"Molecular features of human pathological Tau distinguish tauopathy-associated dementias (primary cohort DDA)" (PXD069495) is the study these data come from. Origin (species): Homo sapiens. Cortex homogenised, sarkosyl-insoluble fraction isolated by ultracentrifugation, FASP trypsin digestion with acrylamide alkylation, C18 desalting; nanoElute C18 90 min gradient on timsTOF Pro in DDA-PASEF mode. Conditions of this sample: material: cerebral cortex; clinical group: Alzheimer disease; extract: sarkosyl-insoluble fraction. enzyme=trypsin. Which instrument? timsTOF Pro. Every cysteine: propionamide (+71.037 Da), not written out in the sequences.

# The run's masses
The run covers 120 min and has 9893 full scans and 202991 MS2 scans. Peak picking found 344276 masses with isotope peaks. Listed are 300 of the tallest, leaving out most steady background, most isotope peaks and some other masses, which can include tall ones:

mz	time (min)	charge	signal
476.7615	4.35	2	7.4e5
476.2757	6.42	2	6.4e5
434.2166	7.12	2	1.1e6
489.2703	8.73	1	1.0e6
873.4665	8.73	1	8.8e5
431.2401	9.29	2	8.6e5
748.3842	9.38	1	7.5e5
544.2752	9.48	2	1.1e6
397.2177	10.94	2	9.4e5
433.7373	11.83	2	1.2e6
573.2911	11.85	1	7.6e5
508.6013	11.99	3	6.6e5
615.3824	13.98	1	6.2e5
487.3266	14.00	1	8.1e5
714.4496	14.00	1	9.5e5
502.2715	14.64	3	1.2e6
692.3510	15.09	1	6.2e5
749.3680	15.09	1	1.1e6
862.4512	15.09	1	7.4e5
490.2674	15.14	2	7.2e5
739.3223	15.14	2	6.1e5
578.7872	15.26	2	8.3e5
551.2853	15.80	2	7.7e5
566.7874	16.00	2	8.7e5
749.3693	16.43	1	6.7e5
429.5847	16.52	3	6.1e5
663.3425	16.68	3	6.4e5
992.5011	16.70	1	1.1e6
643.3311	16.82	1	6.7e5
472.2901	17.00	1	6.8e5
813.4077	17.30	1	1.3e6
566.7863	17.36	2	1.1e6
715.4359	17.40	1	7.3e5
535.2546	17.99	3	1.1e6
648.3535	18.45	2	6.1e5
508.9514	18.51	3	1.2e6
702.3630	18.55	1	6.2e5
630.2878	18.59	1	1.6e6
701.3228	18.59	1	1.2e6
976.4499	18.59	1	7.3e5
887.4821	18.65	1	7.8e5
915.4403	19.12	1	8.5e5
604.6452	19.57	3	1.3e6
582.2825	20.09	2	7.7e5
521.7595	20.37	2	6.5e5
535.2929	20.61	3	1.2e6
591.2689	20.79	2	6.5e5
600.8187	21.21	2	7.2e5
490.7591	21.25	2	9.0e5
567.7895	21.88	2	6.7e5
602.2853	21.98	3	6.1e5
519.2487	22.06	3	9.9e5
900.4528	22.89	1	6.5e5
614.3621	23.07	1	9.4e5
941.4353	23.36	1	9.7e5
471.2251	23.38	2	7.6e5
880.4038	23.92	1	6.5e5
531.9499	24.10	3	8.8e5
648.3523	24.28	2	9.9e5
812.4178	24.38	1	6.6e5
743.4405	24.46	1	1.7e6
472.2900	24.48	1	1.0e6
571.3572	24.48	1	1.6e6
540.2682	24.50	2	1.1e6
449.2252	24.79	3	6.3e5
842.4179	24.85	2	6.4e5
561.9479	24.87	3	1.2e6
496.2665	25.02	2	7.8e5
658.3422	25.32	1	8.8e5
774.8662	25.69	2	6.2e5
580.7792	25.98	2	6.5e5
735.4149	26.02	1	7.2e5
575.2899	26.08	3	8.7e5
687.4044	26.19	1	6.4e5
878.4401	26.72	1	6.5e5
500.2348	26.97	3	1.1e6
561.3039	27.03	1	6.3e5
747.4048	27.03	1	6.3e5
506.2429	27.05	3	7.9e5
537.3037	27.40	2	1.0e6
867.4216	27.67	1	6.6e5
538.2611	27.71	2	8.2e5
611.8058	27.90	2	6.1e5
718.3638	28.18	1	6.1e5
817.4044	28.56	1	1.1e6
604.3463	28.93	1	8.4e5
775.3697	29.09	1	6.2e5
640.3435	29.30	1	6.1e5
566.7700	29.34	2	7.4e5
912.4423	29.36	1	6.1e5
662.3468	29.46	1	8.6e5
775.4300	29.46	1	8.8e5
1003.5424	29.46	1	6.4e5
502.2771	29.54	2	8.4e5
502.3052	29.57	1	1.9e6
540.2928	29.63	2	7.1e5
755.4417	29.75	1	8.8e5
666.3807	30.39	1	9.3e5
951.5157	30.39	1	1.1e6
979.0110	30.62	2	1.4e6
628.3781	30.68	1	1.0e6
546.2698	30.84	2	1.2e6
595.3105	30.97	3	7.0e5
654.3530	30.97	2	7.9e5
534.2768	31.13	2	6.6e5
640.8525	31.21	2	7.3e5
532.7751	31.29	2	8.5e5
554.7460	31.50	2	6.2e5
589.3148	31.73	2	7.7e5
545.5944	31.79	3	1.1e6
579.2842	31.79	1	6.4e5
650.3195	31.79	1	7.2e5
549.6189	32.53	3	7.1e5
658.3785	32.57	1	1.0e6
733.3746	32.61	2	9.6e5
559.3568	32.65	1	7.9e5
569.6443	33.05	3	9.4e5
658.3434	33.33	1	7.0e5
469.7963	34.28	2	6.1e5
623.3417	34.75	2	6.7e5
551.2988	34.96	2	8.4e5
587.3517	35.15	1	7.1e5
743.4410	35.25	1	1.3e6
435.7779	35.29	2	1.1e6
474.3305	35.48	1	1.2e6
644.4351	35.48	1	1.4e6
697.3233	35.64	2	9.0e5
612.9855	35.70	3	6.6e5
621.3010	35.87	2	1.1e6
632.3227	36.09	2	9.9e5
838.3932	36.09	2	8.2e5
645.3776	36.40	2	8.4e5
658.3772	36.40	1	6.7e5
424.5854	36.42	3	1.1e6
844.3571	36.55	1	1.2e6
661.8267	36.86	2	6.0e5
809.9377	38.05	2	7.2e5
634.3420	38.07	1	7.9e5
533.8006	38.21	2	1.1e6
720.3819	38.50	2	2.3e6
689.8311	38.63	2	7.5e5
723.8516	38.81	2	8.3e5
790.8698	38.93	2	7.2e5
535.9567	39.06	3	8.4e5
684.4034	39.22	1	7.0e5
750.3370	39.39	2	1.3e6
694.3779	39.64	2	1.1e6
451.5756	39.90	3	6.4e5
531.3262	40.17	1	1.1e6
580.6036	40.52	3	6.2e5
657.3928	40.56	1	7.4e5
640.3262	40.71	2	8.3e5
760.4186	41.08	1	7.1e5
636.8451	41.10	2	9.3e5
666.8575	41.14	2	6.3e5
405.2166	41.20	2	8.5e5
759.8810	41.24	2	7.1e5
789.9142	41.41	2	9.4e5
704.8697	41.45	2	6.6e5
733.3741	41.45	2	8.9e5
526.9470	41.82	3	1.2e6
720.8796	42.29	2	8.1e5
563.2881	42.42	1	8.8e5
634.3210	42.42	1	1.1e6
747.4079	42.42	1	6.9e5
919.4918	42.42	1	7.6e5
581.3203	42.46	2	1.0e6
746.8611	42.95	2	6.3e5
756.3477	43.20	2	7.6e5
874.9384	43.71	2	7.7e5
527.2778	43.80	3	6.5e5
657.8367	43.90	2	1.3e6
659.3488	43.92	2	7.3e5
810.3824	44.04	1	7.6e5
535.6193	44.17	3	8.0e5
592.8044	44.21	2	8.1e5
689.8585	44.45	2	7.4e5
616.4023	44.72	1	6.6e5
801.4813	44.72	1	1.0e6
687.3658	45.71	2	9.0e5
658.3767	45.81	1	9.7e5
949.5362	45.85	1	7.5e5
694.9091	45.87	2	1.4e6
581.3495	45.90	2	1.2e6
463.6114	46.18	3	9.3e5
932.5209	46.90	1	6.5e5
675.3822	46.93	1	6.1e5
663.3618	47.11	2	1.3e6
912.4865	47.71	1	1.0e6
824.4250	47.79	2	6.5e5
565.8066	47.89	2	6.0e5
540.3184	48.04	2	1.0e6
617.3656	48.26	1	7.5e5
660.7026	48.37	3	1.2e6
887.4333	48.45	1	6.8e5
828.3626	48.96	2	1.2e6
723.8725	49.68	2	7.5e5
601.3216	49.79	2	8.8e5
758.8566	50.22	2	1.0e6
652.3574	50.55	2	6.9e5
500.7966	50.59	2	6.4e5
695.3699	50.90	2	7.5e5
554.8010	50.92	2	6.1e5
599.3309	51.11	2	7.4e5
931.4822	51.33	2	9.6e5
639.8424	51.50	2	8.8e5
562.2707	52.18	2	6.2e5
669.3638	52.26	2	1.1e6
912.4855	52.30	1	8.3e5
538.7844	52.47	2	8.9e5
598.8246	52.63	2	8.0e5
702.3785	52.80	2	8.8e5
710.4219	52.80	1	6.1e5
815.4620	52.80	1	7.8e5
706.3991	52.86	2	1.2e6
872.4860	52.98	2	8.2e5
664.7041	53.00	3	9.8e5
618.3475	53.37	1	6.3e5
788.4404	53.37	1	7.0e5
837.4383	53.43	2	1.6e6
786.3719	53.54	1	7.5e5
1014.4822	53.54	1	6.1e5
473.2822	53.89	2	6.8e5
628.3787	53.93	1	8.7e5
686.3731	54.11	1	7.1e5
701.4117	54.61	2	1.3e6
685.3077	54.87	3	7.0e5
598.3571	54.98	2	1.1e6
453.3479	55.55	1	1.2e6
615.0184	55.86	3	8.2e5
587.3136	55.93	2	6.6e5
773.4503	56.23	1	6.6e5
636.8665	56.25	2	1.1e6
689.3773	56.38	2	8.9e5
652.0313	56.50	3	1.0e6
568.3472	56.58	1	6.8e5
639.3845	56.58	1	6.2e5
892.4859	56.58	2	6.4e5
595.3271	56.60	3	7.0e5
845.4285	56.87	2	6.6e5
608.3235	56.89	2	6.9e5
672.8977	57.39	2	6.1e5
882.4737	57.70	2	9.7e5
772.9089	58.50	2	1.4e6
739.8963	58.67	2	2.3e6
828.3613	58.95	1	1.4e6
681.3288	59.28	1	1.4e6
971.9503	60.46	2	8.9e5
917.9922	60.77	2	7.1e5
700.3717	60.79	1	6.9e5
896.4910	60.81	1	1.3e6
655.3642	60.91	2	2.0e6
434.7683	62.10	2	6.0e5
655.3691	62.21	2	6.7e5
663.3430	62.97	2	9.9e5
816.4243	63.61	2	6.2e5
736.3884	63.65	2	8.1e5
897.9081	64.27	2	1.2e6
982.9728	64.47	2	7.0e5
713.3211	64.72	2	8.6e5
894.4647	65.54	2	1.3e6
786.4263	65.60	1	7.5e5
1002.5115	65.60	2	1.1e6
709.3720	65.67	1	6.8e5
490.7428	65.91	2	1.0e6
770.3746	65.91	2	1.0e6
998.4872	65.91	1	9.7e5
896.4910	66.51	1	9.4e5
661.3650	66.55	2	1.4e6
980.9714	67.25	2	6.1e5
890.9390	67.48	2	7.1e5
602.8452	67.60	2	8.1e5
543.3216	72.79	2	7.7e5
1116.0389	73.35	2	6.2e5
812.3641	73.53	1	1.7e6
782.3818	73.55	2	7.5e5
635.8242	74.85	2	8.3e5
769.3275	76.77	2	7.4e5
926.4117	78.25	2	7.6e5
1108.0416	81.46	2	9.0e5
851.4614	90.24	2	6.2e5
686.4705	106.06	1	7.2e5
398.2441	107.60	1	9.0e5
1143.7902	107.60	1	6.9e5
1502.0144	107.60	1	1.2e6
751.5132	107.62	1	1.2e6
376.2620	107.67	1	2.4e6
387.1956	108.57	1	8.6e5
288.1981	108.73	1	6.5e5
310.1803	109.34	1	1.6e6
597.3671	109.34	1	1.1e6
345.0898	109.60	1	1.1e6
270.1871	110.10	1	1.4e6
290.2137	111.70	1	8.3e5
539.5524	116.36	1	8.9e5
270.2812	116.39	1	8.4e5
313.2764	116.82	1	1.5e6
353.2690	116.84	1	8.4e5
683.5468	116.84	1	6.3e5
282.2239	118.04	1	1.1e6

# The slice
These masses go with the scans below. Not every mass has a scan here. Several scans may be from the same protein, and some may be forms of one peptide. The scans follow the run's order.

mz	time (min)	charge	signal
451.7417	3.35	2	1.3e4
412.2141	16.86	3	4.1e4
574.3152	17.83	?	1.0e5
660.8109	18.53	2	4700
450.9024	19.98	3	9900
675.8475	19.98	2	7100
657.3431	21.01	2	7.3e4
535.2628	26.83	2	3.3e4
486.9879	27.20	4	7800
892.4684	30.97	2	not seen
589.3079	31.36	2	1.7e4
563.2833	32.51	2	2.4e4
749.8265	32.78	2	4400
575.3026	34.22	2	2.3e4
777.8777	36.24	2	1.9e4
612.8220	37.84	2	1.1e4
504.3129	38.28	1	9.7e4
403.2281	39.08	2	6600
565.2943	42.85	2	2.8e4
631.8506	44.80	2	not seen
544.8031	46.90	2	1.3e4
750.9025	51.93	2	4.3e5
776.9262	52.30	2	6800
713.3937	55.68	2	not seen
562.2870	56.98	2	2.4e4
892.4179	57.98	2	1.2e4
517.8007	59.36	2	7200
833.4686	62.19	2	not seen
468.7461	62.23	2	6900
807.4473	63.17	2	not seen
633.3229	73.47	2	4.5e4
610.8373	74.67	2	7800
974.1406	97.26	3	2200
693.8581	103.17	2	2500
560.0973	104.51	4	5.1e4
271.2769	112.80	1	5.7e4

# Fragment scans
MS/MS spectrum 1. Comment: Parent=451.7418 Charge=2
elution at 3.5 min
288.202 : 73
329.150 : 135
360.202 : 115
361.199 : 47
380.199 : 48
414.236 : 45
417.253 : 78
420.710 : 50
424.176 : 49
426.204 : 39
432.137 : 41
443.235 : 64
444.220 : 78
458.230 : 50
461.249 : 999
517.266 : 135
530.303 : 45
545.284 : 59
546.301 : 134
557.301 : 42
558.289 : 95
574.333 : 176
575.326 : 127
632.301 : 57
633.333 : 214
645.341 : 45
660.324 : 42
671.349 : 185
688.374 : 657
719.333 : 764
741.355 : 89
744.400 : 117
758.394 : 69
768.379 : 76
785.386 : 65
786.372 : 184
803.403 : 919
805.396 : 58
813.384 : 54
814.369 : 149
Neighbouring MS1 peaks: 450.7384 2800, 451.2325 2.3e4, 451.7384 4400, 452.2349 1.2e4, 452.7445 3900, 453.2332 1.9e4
Sequences that fit:
1) VDNITGQR 0.99
Fragment ions: 360.202 y3+ +GQR, 461.249 y4+ +T, 574.333 y5+ +I, 688.374 y6+ +N, 803.403 y7+ +D, 329.150 b3+ +VDN, 443.235 y4-H2O+, 444.220 y4-NH3+, 557.301 y5-NH3+, 671.349 y6-NH3+, 785.386 y7-H2O+, 786.372 y7-NH3+

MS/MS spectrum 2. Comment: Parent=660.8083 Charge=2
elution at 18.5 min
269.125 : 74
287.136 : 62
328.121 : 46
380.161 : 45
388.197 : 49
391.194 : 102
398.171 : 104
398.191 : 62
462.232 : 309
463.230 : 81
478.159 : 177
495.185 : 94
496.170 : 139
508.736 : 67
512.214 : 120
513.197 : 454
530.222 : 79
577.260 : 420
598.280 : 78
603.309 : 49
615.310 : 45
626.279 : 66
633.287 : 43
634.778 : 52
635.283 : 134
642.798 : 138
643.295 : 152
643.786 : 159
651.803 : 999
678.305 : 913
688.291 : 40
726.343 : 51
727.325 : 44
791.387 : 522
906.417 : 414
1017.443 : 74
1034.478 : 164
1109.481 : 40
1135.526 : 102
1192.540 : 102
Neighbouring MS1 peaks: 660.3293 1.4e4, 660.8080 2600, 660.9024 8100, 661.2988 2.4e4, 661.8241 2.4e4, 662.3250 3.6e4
Sequences that fit:
1) QGTQDITDASER 0.99
Fragment ions: 391.194 y3+ +SER, 462.232 y4+ +A, 577.260 y5+ +D, 678.305 y6+ +T, 791.387 y7+ +I, 906.417 y8+ +D, 1034.478 y9+ +Q, 1135.526 y10+ +T, 1192.540 y11+ +G, 287.136 b3+ +QGT, 530.222 b5+ +QD, 1017.443 b10+, 508.736 y9-H2O++, 269.125 b3-H2O+, 398.171 b4-NH3+, 512.214 b5-H2O+, 513.197 b5-NH3+, 626.279 b6-NH3+, 726.343 b7-H2O+, 727.325 b7-NH3+, 651.803 precursor-H2O++

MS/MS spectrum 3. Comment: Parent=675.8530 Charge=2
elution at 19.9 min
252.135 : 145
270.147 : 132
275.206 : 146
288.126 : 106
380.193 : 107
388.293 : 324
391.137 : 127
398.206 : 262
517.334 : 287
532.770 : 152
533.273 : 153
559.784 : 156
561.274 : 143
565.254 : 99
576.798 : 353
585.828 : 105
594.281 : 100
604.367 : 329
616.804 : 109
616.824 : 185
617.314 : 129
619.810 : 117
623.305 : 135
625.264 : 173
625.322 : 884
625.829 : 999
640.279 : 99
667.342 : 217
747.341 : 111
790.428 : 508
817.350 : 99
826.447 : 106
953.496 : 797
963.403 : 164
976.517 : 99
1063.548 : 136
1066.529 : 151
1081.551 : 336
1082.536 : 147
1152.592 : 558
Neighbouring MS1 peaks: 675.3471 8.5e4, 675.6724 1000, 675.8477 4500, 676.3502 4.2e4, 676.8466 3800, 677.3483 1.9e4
Sequences that fit:
1) INSM(ox)VEGSELKK 0.55
Fragment ions: 275.206 y2+ +KK, 388.293 y3+ +L, 517.334 y4+ +E, 604.367 y5+ +S, 790.428 y7+ +EG, 561.274 b5+, 747.341 b7+ +EG, 963.403 b9+ +SE, 398.206 b4-CH4SO+, 817.350 b8-NH3+, 594.281 b11-NH3++, 533.273 a5+, 667.342 precursor-NH3++

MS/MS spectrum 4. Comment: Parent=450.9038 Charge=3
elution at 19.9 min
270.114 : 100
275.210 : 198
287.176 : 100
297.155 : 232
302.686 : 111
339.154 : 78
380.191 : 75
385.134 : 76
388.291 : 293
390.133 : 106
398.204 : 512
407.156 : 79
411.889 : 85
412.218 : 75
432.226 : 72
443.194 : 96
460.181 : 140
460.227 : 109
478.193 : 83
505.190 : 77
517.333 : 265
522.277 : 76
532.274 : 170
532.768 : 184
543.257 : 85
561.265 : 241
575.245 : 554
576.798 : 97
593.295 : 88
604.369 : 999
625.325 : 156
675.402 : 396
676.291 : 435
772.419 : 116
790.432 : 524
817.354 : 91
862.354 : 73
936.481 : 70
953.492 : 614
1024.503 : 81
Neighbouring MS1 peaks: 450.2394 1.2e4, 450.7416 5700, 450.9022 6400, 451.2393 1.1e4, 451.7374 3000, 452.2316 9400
Sequences that fit:
1) INSM(ox)VEGSELKK 0.85
Fragment ions: 275.210 y2+ +KK, 388.291 y3+ +L, 517.333 y4+ +E, 604.369 y5+ +S, 302.686 y5++, 790.432 y7+ +EG, 561.265 b5+, 772.419 y7-H2O+, 297.155 b3-H2O+, 398.204 b4-CH4SO+, 543.257 b5-H2O+, 287.176 a3+

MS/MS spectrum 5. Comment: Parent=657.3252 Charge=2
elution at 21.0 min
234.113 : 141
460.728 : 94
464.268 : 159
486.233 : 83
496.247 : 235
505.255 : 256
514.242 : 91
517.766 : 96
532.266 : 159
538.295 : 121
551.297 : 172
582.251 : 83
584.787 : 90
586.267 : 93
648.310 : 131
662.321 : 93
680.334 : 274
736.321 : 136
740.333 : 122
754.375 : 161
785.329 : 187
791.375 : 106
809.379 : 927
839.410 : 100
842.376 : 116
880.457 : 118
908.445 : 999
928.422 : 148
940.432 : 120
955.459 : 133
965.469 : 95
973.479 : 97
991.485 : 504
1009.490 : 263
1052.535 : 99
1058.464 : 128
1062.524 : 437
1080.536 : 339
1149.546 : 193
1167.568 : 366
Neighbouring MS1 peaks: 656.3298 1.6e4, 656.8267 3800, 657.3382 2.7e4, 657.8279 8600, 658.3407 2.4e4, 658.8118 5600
Sequences that fit:
1) AALAHSEEVTASQ 0.99
Fragment ions: 234.113 y2+ +SQ, 505.255 y5+ +VTA, 1058.464 y10+, 464.268 b5+, 551.297 b6+ +S, 680.334 b7+ +E, 809.379 b8+ +E, 908.445 b9+ +V, 1009.490 b10+ +T, 1080.536 b11+ +A, 1167.568 b12+ +S, 662.321 b7-H2O+, 791.375 b8-H2O+, 991.485 b10-H2O+, 496.247 b10-H2O++, 1062.524 b11-H2O+, 1149.546 b12-H2O+, 880.457 a9+, 1052.535 a11+, 648.310 precursor-H2O++

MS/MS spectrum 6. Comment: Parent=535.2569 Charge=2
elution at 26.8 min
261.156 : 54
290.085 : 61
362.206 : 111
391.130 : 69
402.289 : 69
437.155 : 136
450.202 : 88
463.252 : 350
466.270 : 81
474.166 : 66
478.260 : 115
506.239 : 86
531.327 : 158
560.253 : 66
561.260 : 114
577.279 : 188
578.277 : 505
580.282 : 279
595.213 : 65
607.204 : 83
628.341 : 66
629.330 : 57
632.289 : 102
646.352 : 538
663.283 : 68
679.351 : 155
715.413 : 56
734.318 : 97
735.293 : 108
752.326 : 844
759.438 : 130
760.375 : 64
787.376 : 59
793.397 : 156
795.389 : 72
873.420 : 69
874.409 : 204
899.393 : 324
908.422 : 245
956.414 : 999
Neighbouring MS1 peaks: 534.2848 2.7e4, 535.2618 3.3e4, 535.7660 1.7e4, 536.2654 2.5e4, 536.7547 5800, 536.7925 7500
Sequences that fit:
1) LGFCDTTNK 0.99
Fragment ions: 261.156 y2+ +NK, 362.206 y3+ +T, 463.252 y4+ +T, 578.277 y5+ +D, 752.326 y6+ +C, 899.393 y7+ +F, 450.202 y7++, 956.414 y8+ +G, 734.318 y6-H2O+, 735.293 y6-NH3+, 391.130 internal CDT

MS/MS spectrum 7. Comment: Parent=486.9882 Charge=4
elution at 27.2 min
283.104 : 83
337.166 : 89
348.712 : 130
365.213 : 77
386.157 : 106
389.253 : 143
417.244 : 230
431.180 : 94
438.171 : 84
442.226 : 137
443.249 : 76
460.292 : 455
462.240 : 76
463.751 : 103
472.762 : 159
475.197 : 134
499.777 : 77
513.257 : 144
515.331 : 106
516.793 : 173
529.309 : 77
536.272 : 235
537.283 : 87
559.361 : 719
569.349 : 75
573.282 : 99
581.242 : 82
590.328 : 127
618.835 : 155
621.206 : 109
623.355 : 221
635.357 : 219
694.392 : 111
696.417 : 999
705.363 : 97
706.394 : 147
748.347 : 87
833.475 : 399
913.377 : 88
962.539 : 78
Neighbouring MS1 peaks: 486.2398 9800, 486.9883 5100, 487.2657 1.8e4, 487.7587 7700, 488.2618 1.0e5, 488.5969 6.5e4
Sequences that fit:
1) YQCNEGFAQHHVATIR 0.99
Fragment ions: 389.253 y3+ +TIR, 460.292 y4+ +A, 559.361 y5+ +V, 696.417 y6+ +H, 348.712 y6++, 833.475 y7+ +H, 417.244 y7++, 516.793 y9++ +AQ, 590.328 y10++ +F, 618.835 y11++ +G, 472.762 y8-NH3++, 337.166 internal AQH

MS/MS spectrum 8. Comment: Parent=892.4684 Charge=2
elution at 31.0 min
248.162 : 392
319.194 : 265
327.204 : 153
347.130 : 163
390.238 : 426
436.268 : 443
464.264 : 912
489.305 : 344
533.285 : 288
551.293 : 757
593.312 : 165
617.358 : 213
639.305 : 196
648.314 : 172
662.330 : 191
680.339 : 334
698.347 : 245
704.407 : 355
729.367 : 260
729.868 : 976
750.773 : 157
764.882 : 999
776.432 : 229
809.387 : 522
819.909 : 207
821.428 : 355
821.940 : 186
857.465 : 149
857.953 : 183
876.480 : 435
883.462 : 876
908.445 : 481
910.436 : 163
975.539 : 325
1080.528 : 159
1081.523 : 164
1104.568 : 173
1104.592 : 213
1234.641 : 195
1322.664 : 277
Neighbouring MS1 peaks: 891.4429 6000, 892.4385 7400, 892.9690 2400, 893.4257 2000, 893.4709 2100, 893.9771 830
Compared with scan 5, this peptide measures about 470.29 Da heavier. Shared peaks include scan 5's b5+, b6+, b7+, b8+, b9+ and b11+. Moved by the same mass: that scan's y2+ to 704.407 (y7+ here), y5+ to 975.539 (y10+ here).
Sequences that fit:
1) AALAHSEEVTASQVAATK 0.99
Fragment ions: 248.162 y2+ +TK, 319.194 y3+ +A, 390.238 y4+ +A, 489.305 y5+ +V, 617.358 y6+ +Q, 704.407 y7+ +S, 876.480 y9+ +TA, 975.539 y10+ +V, 1104.592 y11+ +E, 729.367 y14++ +HSE, 764.882 y15++ +A, 821.428 y16++ +L, 327.204 b4+, 464.264 b5+ +H, 551.293 b6+ +S, 680.339 b7+ +E, 809.387 b8+ +E, 908.445 b9+ +V, 1080.528 b11+ +TA, 648.314 b13++ +SQ, 533.285 b6-H2O+, 662.330 b7-H2O+, 639.305 b13-H2O++, 436.268 a5+, 883.462 precursor-H2O++, 1081.523 b11+ isotope

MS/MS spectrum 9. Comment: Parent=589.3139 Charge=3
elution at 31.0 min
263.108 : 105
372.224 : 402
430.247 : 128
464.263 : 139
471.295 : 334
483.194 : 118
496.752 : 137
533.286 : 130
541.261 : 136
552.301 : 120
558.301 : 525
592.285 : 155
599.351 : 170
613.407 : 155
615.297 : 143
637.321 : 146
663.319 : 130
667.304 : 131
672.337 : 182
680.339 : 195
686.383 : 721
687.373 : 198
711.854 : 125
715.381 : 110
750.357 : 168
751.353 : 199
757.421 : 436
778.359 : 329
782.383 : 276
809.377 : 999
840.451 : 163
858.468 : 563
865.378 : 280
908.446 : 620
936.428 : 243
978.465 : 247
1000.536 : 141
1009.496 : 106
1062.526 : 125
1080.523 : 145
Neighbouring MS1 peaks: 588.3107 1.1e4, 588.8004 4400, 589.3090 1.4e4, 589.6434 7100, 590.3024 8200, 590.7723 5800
Against scan 8, this peptide measures about 18.00 Da lighter. The peaks in common include that scan's b5+, b7+, b8+, b9+ and b11+. Shifted by that mass: scan 8's y5+ to 471.295, y6+ to 599.351, y9+ to 858.468.
Sequences that fit:
1) AALAHSEEVTASQVAAT(-h2o)K 0.85
Fragment ions: 372.224 y4+, 471.295 y5+ +V, 599.351 y6+ +Q, 686.383 y7+ +S, 757.421 y8+ +A, 858.468 y9+ +T, 464.263 b5+, 680.339 b7+ +SE, 809.377 b8+ +E, 908.446 b9+ +V, 1009.496 b10+ +T, 1080.523 b11+ +A, 840.451 y9-H2O+, 711.854 y14-NH3++, 533.286 b6-H2O+, 1062.526 b11-H2O+

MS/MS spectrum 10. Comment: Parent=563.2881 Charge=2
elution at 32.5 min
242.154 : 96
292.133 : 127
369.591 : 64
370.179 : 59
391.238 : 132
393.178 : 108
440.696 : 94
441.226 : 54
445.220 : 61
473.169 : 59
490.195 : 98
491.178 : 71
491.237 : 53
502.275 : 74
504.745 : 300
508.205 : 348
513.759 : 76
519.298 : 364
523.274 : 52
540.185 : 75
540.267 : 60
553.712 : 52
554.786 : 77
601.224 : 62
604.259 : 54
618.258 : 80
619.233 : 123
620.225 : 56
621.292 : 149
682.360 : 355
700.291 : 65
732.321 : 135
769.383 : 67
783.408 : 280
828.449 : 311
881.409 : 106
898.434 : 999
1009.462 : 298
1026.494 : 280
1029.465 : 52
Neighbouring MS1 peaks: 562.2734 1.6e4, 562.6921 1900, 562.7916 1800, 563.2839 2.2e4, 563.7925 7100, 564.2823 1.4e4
Sequences that fit:
1) VQDTYQIMK 0.99
Fragment ions: 391.238 y3+ +IMK, 519.298 y4+ +Q, 682.360 y5+ +Y, 783.408 y6+ +T, 898.434 y7+ +D, 1026.494 y8+ +Q, 502.275 y4-NH3+, 881.409 y7-NH3+, 1009.462 y8-NH3+, 504.745 y8-H2O++, 393.178 internal TYQ, 508.205 internal QDTY

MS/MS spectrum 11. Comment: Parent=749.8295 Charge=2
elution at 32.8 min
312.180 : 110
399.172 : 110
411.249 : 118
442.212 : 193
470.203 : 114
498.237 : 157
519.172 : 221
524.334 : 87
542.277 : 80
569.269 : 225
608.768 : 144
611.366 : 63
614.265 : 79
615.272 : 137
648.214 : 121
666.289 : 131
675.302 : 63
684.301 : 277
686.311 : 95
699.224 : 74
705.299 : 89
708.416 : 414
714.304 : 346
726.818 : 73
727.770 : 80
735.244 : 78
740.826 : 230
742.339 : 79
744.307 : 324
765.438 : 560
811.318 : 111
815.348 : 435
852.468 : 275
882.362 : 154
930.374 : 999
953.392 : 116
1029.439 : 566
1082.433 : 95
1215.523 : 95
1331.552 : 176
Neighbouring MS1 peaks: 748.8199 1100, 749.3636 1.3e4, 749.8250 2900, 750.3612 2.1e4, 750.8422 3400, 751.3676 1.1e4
Sequences that fit:
1) APDWVDAEECHR 0.99
Fragment ions: 312.180 y2+ +HR, 615.272 y4+ +EC, 744.307 y5+ +E, 815.348 y6+ +A, 930.374 y7+ +D, 1029.439 y8+ +V, 1215.523 y9+ +W, 714.304 y11++ +PD, 470.203 b4+, 569.269 b5+ +V, 684.301 b6+ +D, 399.172 y6-H2O++, 705.299 y11-H2O++, 666.289 b6-H2O+, 442.212 a4+, 740.826 precursor-H2O++, 498.237 internal PDWV

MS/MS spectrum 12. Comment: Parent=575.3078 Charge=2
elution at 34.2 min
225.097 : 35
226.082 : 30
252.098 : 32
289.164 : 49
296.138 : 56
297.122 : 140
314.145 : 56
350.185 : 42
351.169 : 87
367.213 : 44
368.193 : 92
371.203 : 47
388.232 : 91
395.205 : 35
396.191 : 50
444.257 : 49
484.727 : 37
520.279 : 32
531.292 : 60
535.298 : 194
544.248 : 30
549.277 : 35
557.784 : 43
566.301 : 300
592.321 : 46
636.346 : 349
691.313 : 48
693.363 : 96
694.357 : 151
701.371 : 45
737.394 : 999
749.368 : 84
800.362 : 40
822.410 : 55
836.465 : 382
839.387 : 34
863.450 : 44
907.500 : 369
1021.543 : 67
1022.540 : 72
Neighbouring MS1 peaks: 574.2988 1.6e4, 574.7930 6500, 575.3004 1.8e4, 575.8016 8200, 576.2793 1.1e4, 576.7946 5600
Sequences that fit:
1) QNAVTTFVNR 0.99
Fragment ions: 289.164 y2+ +NR, 388.232 y3+ +V, 535.298 y4+ +F, 636.346 y5+ +T, 737.394 y6+ +T, 836.465 y7+ +V, 907.500 y8+ +A, 1021.543 y9+ +N, 314.145 b3+ +QNA, 371.203 y3-NH3+, 225.097 b2-H2O+, 226.082 b2-NH3+, 296.138 b3-H2O+, 297.122 b3-NH3+, 395.205 b4-H2O+, 396.191 b4-NH3+, 566.301 precursor-H2O++, 1022.540 y9+ isotope

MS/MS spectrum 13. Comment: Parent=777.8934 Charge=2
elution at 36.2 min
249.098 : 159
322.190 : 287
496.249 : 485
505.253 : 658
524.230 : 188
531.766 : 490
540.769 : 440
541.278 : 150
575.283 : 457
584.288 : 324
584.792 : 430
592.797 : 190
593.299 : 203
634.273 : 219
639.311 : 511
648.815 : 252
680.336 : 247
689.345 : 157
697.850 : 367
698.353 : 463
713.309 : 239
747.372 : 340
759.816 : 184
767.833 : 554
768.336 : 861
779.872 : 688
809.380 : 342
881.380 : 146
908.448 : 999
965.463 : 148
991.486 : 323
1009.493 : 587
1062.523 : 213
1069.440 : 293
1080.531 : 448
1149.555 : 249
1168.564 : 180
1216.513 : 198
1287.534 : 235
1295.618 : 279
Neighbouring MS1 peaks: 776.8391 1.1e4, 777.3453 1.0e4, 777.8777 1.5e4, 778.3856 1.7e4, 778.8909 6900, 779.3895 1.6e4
Relative to scan 8, the neutral mass is about 229.15 Da lighter. Shared peaks include that scan's b7+, b8+, b9+ and b11+.
Sequences that fit:
1) AALAHSEEVTASQVAA 0.99
Fragment ions: 680.336 b7+, 809.380 b8+ +E, 908.448 b9+ +V, 1009.493 b10+ +T, 505.253 b10++, 1080.531 b11+ +A, 540.769 b11++, 584.288 b12++ +S, 1295.618 b13+ +Q, 697.850 b14++ +V, 991.486 b10-H2O+, 496.249 b10-H2O++, 1062.523 b11-H2O+, 531.766 b11-H2O++, 1149.555 b12-H2O+, 575.283 b12-H2O++, 639.311 b13-H2O++, 322.190 internal LAH, 584.792 b12++ isotope, 698.353 b14++ isotope

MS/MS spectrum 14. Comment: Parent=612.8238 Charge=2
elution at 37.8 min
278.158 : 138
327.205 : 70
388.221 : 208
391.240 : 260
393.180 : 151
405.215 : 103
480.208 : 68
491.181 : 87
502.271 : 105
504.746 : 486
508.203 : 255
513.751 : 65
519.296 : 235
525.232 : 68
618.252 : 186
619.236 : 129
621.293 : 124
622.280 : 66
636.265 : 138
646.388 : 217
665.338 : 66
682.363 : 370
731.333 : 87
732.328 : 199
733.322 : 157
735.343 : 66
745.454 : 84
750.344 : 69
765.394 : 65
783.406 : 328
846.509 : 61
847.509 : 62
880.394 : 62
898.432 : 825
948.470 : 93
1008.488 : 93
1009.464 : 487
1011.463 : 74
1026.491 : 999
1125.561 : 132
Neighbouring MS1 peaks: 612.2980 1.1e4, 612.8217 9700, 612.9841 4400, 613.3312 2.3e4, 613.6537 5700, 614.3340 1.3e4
Relative to scan 10, this peptide measures about 99.07 Da heavier. The peaks in common include that scan's y3+, y4+, y5+, y6+, y7+ and y8+.
Sequences that fit:
1) VVQDTYQIMK 0.99
Fragment ions: 278.158 y2+ +MK, 391.240 y3+ +I, 519.296 y4+ +Q, 682.363 y5+ +Y, 783.406 y6+ +T, 898.432 y7+ +D, 1026.491 y8+ +Q, 513.751 y8++, 1125.561 y9+ +V, 327.205 b3+ +VVQ, 502.271 y4-NH3+, 665.338 y5-NH3+, 765.394 y6-H2O+, 1008.488 y8-H2O+, 1009.464 y8-NH3+, 504.746 y8-H2O++, 393.180 internal TYQ, 405.215 internal YQI, 508.203 internal QDTY

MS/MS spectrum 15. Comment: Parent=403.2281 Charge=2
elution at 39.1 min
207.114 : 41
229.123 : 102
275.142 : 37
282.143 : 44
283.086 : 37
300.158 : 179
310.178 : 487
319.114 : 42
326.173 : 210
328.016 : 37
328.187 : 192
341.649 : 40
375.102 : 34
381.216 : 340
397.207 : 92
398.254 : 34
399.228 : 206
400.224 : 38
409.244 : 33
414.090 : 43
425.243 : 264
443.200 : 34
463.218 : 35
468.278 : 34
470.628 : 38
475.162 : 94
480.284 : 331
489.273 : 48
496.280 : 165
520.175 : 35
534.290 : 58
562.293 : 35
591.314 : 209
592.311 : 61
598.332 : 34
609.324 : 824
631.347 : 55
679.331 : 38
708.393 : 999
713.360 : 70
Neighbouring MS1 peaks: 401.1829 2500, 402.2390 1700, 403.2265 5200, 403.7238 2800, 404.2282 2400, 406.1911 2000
Sequences that fit:
1) PVEVAYK 0.99
Fragment ions: 310.178 y2+ +YK, 381.216 y3+ +A, 480.284 y4+ +V, 609.324 y5+ +E, 708.393 y6+ +V, 326.173 b3+ +PVE, 425.243 b4+ +V, 496.280 b5+ +A, 591.314 y5-H2O+, 300.158 internal EVA, 328.187 internal VEV, 399.228 internal VEVA, 463.218 internal EVAY

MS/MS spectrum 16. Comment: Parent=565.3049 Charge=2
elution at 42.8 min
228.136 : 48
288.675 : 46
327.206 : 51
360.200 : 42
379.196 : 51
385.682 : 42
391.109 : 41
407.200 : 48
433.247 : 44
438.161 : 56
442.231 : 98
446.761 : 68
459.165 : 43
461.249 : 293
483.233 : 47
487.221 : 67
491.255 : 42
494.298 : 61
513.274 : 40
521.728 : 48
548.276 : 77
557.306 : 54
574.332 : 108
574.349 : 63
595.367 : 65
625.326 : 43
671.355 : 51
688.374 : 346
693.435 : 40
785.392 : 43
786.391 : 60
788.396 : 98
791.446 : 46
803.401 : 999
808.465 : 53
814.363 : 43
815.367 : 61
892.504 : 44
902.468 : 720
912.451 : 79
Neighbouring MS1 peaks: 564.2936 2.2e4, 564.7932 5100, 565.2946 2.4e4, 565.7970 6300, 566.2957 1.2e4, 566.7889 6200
Compared with scan 1, the neutral mass is about 227.13 Da heavier. Recurring here: that scan's y3+, y4+, y5+, y6+ and y7+.
Sequences that fit:
1) NLVDNITGQR 0.99
Fragment ions: 360.200 y3+ +GQR, 461.249 y4+ +T, 574.332 y5+ +I, 688.374 y6+ +N, 803.401 y7+ +D, 902.468 y8+ +V, 228.136 b2+ +NL, 327.206 b3+ +V, 442.231 b4+ +D, 557.306 y5-NH3+, 671.355 y6-NH3+, 785.392 y7-H2O+

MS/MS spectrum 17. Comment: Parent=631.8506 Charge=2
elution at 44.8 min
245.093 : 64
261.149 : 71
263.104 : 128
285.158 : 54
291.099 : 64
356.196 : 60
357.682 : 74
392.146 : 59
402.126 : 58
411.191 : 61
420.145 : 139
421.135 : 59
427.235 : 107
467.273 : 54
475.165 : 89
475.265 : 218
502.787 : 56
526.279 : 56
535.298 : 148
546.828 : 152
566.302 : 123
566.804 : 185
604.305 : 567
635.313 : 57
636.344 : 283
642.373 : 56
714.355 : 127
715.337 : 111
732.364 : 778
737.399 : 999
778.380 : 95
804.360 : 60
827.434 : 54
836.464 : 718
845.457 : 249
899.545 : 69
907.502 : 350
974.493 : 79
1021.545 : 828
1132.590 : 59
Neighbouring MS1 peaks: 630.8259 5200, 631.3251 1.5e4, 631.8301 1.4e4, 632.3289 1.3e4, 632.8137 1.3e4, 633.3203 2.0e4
Against scan 12, this peptide measures about 113.09 Da heavier. The peaks in common include that scan's y4+, y5+, y6+, y7+, y8+ and y9+. Moved by the same mass: that scan's b3+ to 427.235 (b4+ here).
Sequences that fit:
1) LQNAVTTFVNR 0.99
Fragment ions: 535.298 y4+, 636.344 y5+ +T, 737.399 y6+ +T, 836.464 y7+ +V, 907.502 y8+ +A, 1021.545 y9+ +N, 356.196 b3+ +LQN, 427.235 b4+ +A, 1132.590 y10-NH3+, 566.302 y10-H2O++, 285.158 internal NAV

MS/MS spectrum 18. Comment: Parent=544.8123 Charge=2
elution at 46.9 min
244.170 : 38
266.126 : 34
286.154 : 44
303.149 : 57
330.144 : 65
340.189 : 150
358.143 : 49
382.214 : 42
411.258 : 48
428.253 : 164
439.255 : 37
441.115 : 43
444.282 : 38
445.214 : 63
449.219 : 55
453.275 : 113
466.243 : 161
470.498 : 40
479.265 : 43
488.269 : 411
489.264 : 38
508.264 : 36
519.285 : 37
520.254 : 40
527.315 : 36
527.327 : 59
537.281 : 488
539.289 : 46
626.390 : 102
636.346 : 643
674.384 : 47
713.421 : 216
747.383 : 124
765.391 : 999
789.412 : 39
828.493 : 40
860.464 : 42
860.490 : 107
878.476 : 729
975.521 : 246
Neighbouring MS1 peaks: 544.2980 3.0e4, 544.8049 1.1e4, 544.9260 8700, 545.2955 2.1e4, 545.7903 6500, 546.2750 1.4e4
Sequences that fit:
1) LPLEVAYQR 0.99
Fragment ions: 466.243 y3+ +YQR, 537.281 y4+ +A, 636.346 y5+ +V, 765.391 y6+ +E, 878.476 y7+ +L, 975.521 y8+ +P, 488.269 y8++, 453.275 b4+, 286.154 y2-NH3+, 449.219 y3-NH3+, 520.254 y4-NH3+, 747.383 y6-H2O+, 860.464 y7-H2O+, 479.265 y8-H2O++, 340.189 internal PLE, 439.255 internal PLEV

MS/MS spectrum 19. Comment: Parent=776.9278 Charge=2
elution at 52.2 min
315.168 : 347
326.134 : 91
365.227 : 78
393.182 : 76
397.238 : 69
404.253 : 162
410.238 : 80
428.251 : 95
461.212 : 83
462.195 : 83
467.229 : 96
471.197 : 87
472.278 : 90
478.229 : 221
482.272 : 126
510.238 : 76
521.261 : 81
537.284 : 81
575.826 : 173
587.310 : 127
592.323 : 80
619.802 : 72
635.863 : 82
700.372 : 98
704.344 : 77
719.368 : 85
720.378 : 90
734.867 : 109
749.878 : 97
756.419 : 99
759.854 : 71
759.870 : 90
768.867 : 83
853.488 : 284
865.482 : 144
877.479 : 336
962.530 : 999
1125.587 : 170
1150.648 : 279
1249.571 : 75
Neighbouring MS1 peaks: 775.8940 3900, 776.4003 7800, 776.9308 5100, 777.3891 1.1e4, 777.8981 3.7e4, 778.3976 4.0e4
Sequences that fit:
1) INSLYPPGQEPIPK 0.90
Fragment ions: 865.482 y8+, 962.530 y9+ +P, 1125.587 y10+ +Y, 720.378 y13++ +NSL, 315.168 b3+ +INS, 428.251 b4+ +L, 410.238 b4-H2O+, 478.229 internal NSLY

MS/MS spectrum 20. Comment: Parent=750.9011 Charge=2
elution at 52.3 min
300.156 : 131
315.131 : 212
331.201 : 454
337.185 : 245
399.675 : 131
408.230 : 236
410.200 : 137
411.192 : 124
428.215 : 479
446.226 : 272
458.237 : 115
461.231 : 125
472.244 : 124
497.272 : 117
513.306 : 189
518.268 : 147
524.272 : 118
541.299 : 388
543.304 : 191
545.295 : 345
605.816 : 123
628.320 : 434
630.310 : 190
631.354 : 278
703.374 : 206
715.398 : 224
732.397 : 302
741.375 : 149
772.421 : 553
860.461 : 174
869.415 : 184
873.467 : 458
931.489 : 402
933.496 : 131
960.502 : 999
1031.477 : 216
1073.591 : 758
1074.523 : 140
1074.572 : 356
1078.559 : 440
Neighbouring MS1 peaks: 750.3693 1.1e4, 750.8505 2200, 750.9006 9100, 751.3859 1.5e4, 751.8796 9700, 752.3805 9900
Sequences that fit:
1) LDAQLSTGGIVDPSK 0.99
Fragment ions: 331.201 y3+ +PSK, 446.226 y4+ +D, 545.295 y5+ +V, 715.398 y7+ +GI, 772.421 y8+ +G, 873.467 y9+ +T, 960.502 y10+ +S, 1073.591 y11+ +L, 300.156 b3+ +LDA, 428.215 b4+ +Q, 541.299 b5+ +L, 472.244 y10-NH3++, 410.200 b4-H2O+, 411.192 b4-NH3+, 524.272 b5-NH3+, 513.306 a5+, 315.131 internal DAQ

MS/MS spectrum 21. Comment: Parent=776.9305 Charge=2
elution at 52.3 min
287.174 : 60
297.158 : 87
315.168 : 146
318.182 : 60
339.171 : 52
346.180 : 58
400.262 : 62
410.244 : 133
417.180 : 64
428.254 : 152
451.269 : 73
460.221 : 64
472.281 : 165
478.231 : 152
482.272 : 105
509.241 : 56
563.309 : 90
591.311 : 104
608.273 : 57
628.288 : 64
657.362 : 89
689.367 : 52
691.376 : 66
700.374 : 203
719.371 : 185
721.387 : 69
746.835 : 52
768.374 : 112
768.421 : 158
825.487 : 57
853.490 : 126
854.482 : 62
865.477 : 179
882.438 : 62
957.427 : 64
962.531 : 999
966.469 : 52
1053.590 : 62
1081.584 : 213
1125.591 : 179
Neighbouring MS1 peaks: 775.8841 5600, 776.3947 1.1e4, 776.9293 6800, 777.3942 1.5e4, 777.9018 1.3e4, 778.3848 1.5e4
The same precursor as scan 19 and at about the same time. Recurring here: scan 19's b3+, b4+, y8+, y9+ and y10+.
Sequences that fit:
1) INSLYPPGQEPIPK 0.85
Fragment ions: 768.421 y7+, 865.477 y8+ +P, 962.531 y9+ +P, 1125.591 y10+ +Y, 563.309 y10++, 315.168 b3+ +INS, 428.254 b4+ +L, 591.311 b5+ +Y, 297.158 b3-H2O+, 410.244 b4-H2O+, 287.174 a3+, 478.231 internal NSLY

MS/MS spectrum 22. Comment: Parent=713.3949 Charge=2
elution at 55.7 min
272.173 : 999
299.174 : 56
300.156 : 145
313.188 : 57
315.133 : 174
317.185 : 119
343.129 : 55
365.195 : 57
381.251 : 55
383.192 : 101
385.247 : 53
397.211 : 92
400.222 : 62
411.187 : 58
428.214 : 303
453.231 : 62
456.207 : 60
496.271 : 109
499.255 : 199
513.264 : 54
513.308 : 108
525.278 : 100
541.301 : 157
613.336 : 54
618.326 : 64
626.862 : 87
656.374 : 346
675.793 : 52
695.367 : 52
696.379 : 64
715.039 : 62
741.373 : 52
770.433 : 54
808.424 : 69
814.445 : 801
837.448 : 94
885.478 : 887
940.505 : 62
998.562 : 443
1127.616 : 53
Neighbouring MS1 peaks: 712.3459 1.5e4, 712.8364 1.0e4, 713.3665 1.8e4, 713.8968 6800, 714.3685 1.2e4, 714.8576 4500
Sequences that fit:
1) LDAQLATGGIVDPR 0.99
Fragment ions: 272.173 y2+ +PR, 656.374 y6+, 814.445 y8+ +TG, 885.478 y9+ +A, 998.562 y10+ +L, 300.156 b3+ +LDA, 428.214 b4+ +Q, 541.301 b5+ +L, 940.505 b10+, 696.379 y7-NH3+, 411.187 b4-NH3+, 695.367 b7-H2O+, 400.222 a4+, 313.188 internal AQL

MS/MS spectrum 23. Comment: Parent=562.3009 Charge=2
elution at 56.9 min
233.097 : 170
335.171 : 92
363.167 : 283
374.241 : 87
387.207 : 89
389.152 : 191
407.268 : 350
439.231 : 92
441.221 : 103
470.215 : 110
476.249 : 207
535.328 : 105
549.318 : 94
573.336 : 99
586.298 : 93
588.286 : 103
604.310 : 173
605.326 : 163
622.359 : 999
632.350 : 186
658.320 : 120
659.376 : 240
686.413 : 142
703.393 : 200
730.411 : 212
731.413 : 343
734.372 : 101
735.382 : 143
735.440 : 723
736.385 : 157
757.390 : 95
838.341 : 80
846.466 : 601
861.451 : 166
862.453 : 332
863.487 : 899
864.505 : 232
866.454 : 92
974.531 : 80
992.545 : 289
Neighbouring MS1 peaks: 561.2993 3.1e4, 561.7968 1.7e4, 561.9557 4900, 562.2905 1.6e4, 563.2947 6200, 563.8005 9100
Sequences that fit:
1) MEQISQFLK 0.99
Fragment ions: 407.268 y3+ +FLK, 535.328 y4+ +Q, 622.359 y5+ +S, 735.440 y6+ +I, 992.545 y8+ +EQ, 389.152 b3+ +MEQ, 605.326 y5-NH3+, 846.466 y7-NH3+, 974.531 y8-H2O+, 233.097 a2+, 363.167 internal SQF

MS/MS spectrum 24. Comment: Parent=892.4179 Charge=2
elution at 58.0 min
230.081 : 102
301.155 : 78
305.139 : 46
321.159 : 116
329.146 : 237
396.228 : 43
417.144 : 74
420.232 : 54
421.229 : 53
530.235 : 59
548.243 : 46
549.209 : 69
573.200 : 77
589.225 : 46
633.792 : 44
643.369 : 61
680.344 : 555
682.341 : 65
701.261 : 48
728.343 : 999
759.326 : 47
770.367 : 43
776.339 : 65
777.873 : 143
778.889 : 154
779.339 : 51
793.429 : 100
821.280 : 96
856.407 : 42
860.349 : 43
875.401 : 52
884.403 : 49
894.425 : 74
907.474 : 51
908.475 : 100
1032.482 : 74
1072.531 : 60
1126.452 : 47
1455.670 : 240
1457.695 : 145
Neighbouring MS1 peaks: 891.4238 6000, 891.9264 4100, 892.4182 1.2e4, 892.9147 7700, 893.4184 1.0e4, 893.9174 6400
Sequences that fit:
1) NDVPCNYNLPYVCK 0.99
Fragment ions: 321.159 y2+ +CK, 420.232 y3+ +V, 680.344 y5+ +PY, 793.429 y6+ +L, 907.474 y7+ +N, 1455.670 y11+, 728.343 y11++, 777.873 y12++ +V, 230.081 b2+ +ND, 329.146 b3+ +V, 301.155 a3+, 549.209 internal PCNY, 776.339 internal PCNYNL

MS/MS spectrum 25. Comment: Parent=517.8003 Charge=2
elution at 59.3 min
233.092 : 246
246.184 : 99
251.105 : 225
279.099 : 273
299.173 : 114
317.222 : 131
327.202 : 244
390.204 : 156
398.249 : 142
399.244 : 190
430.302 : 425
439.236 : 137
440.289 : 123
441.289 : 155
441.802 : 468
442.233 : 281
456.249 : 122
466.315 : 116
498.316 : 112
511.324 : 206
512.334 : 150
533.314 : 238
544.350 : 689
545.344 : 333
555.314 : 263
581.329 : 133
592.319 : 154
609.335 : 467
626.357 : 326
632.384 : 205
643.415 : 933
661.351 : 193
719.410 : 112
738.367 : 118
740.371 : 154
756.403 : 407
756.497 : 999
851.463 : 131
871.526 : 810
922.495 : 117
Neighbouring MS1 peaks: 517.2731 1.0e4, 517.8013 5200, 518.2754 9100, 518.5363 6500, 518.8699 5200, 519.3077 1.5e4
Sequences that fit:
1) YDLVNLAVK 0.99
Fragment ions: 246.184 y2+ +VK, 317.222 y3+ +A, 430.302 y4+ +L, 544.350 y5+ +N, 643.415 y6+ +V, 756.497 y7+ +L, 871.526 y8+ +D, 279.099 b2+ +YD, 251.105 a2+, 299.173 internal NLA, 327.202 internal LVN, 440.289 internal LVNL, 442.233 internal DLVN

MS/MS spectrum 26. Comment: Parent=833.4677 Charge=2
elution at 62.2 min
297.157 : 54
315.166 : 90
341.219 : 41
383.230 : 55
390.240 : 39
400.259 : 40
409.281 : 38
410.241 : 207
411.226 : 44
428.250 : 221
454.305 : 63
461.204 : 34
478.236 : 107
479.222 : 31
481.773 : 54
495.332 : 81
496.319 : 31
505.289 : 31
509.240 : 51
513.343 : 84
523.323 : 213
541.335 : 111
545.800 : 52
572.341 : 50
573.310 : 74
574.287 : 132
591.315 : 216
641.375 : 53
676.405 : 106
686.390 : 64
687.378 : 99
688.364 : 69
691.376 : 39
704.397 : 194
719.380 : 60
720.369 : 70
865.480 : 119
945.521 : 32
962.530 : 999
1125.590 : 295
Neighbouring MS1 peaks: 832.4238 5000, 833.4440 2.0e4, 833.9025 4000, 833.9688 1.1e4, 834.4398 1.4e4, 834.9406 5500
Against scan 21, this peptide measures about 113.07 Da heavier. Shared peaks include scan 21's y8+, y9+ and y10+. Shifted by that mass: scan 21's b3+ to 428.250 (b4+ here), b4+ to 541.335 (b5+ here), b5+ to 704.397 (b6+ here).
Sequences that fit:
1) LINSLYPPGQEPIPK 0.99
Fragment ions: 454.305 y4+, 865.480 y8+, 962.530 y9+ +P, 481.773 y9++, 1125.590 y10+ +Y, 341.219 b3+ +LIN, 428.250 b4+ +S, 541.335 b5+ +L, 704.397 b6+ +Y, 410.241 b4-H2O+, 411.226 b4-NH3+, 523.323 b5-H2O+, 686.390 b6-H2O+, 687.378 b6-NH3+, 400.259 a4+, 513.343 a5+, 676.405 a6+, 297.157 internal INS-H2O, 315.166 internal INS

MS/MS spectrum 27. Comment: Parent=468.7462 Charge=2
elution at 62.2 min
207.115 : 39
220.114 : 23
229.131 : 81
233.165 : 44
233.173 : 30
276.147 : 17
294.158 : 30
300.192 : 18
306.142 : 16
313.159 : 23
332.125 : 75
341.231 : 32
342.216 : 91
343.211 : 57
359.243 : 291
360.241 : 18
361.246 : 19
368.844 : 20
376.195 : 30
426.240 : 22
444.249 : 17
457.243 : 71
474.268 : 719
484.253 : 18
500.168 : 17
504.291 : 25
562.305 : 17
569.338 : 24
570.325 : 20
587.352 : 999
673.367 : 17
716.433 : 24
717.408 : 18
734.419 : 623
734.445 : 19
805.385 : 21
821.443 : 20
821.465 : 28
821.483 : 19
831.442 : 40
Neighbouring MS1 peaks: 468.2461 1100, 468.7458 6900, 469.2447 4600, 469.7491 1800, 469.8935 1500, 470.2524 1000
Sequences that fit:
1) DSFLDLAR 0.99
Fragment ions: 359.243 y3+ +LAR, 474.268 y4+ +D, 587.352 y5+ +L, 734.419 y6+ +F, 821.443 y7+ +S, 229.131 y2-NH3+, 341.231 y3-H2O+, 342.216 y3-NH3+, 457.243 y4-NH3+, 569.338 y5-H2O+, 570.325 y5-NH3+, 332.125 b3-H2O+

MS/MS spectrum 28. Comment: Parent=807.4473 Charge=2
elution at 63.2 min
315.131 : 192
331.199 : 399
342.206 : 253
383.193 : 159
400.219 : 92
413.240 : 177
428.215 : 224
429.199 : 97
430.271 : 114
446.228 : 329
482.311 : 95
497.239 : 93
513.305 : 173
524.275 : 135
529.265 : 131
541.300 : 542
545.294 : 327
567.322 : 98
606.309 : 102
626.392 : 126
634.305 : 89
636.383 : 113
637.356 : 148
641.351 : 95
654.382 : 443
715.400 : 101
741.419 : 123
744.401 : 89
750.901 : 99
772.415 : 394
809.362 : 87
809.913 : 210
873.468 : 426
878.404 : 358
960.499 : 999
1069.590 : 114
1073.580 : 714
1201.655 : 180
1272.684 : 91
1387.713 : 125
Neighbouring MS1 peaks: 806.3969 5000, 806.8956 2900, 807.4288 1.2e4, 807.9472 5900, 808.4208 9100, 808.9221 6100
Against scan 20, the neutral mass is about 113.09 Da heavier. Shared peaks include that scan's y3+, y4+, y5+, y7+, y8+, y9+, y10+ and y11+. Moved by the same mass: scan 20's b3+ to 413.240 (b4+ here), b4+ to 541.300 (b5+ here), b5+ to 654.382 (b6+ here).
Sequences that fit:
1) LLDAQLSTGGIVDPSK 0.99
Fragment ions: 331.199 y3+ +PSK, 446.228 y4+ +D, 545.294 y5+ +V, 715.400 y7+ +GI, 772.415 y8+ +G, 873.468 y9+ +T, 960.499 y10+ +S, 1073.580 y11+ +L, 1201.655 y12+ +Q, 1272.684 y13+ +A, 1387.713 y14+ +D, 750.901 y15++ +L, 342.206 b3+ +LLD, 413.240 b4+ +A, 541.300 b5+ +Q, 654.382 b6+ +L, 741.419 b7+ +S, 1069.590 b11+, 428.215 y4-H2O+, 429.199 y4-NH3+, 641.351 y6-NH3+, 524.275 b5-NH3+, 636.383 b6-H2O+, 637.356 b6-NH3+, 513.305 a5+, 626.392 a6+, 315.131 internal DAQ, 400.219 internal AQLS

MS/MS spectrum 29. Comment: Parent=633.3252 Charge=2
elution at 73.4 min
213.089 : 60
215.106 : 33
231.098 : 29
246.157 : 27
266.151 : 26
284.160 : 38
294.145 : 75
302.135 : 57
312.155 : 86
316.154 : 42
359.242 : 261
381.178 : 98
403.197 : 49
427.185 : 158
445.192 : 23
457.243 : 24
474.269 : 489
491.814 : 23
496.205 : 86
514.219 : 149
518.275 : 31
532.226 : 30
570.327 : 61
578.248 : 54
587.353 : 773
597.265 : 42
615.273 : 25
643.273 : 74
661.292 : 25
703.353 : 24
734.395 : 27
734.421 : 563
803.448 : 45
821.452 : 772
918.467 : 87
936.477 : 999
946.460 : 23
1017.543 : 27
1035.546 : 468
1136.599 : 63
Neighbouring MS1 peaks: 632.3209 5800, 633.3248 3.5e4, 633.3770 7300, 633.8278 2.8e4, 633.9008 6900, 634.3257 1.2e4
Relative to scan 27, the neutral mass is about 329.16 Da heavier. Recurring here: that scan's y3+, y4+, y5+, y6+ and y7+.
Sequences that fit:
1) ETVDSFLDLAR 0.99
Fragment ions: 246.157 y2+ +AR, 359.242 y3+ +L, 474.269 y4+ +D, 587.353 y5+ +L, 734.421 y6+ +F, 821.452 y7+ +S, 936.477 y8+ +D, 1035.546 y9+ +V, 518.275 y9++, 1136.599 y10+ +T, 231.098 b2+ +ET, 445.192 b4+ +VD, 532.226 b5+ +S, 457.243 y4-NH3+, 570.327 y5-NH3+, 803.448 y7-H2O+, 918.467 y8-H2O+, 1017.543 y9-H2O+, 213.089 b2-H2O+, 312.155 b3-H2O+, 427.185 b4-H2O+, 514.219 b5-H2O+, 661.292 b6-H2O+, 302.135 internal VDS

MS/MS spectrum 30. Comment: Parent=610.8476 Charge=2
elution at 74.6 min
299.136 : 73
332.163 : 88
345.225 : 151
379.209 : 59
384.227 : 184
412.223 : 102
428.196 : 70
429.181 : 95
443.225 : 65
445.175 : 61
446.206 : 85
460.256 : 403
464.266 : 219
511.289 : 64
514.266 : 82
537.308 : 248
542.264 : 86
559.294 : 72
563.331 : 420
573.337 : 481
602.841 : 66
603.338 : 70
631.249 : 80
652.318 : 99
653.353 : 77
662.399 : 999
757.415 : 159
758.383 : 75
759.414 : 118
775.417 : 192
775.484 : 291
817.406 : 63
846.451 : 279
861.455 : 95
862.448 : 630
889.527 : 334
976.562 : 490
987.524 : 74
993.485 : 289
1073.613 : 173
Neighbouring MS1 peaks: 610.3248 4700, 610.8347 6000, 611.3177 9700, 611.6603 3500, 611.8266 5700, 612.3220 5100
Sequences that fit:
1) FPSNLVVAAFR 0.99
Fragment ions: 464.266 y4+, 563.331 y5+ +V, 662.399 y6+ +V, 775.484 y7+ +L, 889.527 y8+ +N, 976.562 y9+ +S, 1073.613 y10+ +P, 537.308 y10++, 332.163 b3+ +FPS, 446.206 b4+ +N, 559.294 b5+ +L, 757.415 b7+ +VV, 428.196 b4-H2O+, 429.181 b4-NH3+, 542.264 b5-NH3+, 299.136 internal PSN, 412.223 internal PSNL, 511.289 internal PSNLV

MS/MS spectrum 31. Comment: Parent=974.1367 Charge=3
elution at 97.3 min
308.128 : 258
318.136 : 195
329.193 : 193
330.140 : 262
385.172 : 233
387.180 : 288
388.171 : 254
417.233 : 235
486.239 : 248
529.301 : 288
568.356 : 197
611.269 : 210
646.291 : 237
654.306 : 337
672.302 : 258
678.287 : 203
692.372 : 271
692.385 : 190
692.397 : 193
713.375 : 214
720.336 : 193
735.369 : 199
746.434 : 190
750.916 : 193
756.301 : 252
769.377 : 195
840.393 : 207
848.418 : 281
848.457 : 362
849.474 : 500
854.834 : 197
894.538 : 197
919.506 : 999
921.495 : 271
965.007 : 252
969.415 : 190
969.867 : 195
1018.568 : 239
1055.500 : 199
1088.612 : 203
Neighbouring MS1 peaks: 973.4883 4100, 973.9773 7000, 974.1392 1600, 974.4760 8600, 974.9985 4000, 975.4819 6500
Sequences that fit:
1) EALEAESAWCYLYGTGSVAGVYLPGSR 0.60
Fragment ions: 529.301 y5+, 692.372 y6+ +Y, 848.457 y8+ +GV, 919.506 y9+ +A, 1018.568 y10+ +V, 969.415 b9-H2O+

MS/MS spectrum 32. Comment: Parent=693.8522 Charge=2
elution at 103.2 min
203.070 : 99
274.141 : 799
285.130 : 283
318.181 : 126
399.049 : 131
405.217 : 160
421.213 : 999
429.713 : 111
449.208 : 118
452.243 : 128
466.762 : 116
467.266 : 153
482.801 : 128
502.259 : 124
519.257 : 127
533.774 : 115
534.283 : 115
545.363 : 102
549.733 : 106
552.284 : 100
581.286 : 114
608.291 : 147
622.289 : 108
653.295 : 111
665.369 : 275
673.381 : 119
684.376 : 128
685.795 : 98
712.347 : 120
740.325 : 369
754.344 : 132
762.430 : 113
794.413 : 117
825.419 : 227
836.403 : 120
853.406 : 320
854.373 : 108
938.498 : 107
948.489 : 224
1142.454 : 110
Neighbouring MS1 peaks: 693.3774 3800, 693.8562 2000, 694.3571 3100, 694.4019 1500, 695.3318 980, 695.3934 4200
Sequences that fit:
1) DSVFSGFLIFPSA 0.99
Fragment ions: 274.141 y3+ +PSA, 421.213 y4+ +F, 534.283 y5+ +I, 938.498 y9+, 203.070 b2+ +DS, 449.208 b4+ +VF, 740.325 b7+ +SGF, 853.406 b8+ +L, 948.489 b9-H2O+, 825.419 a8+, 318.181 internal GFL, 405.217 internal SGFL

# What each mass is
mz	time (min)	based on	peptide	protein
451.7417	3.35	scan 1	VDNITGQR	PLEC
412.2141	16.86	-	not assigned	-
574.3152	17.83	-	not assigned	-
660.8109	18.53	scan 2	QGTQDITDASER	NCAN
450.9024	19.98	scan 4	INSM(ox)VEGSELKK	PLCL2
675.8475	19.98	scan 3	INSM(ox)VEGSELKK (uncertain)	PLCL2, if the peptide is right
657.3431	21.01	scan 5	AALAHSEEVTASQ	PLEC
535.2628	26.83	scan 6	LGFCDTTNK	C1QA
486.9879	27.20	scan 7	YQCNEGFAQHHVATIR	NCAN
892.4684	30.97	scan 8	AALAHSEEVTASQVAATK	PLEC
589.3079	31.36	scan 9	AALAHSEEVTASQVAAT(-h2o)K	PLEC
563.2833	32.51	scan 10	VQDTYQIMK	HGS
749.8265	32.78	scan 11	APDWVDAEECHR	HGS
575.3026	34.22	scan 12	QNAVTTFVNR	HGS
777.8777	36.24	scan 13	AALAHSEEVTASQVAA	PLEC
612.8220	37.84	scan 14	VVQDTYQIMK	HGS
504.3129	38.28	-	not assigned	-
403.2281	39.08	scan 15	PVEVAYK	PLEC
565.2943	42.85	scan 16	NLVDNITGQR	PLEC
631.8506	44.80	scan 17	LQNAVTTFVNR	HGS
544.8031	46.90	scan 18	LPLEVAYQR	PLEC
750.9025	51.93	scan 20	LDAQLSTGGIVDPSK	PLEC
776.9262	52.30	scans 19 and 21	INSLYPPGQEPIPK	TAGLN3
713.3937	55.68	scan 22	LDAQLATGGIVDPR	PLEC
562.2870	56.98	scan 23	MEQISQFLK	TAGLN3
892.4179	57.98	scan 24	NDVPCNYNLPYVCK	NCAN
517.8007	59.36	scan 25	YDLVNLAVK	STEAP3
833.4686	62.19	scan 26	LINSLYPPGQEPIPK	TAGLN3
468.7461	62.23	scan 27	DSFLDLAR	SLC1A4 (or a close relative)
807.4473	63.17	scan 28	LLDAQLSTGGIVDPSK	PLEC
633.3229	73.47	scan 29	ETVDSFLDLAR	SLC1A4
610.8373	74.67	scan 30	FPSNLVVAAFR	SLC1A4
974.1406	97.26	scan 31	EALEAESAWCYLYGTGSVAGVYLPGSR (uncertain)	PLEC, if the peptide is right
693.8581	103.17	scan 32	DSVFSGFLIFPSA	C1QA
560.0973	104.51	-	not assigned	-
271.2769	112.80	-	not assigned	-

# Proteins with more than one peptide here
- Scans 1, 5, 8, 9, 13, 15, 16, 18, 20, 22 and 28: 10 peptides of Plectin (PLEC, Q15149). These scans cover residues 2744-2761, 3270-3285, 3937-3950, 3955-3963, 4199-4205 and 4438-4447 of its 4684 residues. Scan 31 may belong here too.
- Scans 2, 7 and 24: 3 peptides of Neurocan core protein (NCAN, O14594). These scans cover residues 24-35, 1196-1209 and 1242-1257 of its 1321 residues.
- Scans 6 and 32: 2 peptides of Complement C1q subcomponent subunit A (C1QA, P02745). These scans cover residues 187-195 and 233-245 of its 245 residues.
- Scans 10, 11, 12, 14 and 17: 5 peptides of Hepatocyte growth factor-regulated tyrosine kinase substrate (HGS, O14964). These scans cover residues 127-136, 157-168 and 412-422 of its 777 residues.
- Scans 19, 21, 23 and 26: 3 peptides of Transgelin-3 (TAGLN3, Q9UI15). These scans cover residues 65-79 and 90-98 of its 199 residues.
- Scans 27, 29 and 30: 3 peptides of Neutral amino acid transporter A (SLC1A4, P43007). These scans cover residues 166-176 and 179-189 of its 532 residues. 1 of the peptides could also come from a close relative.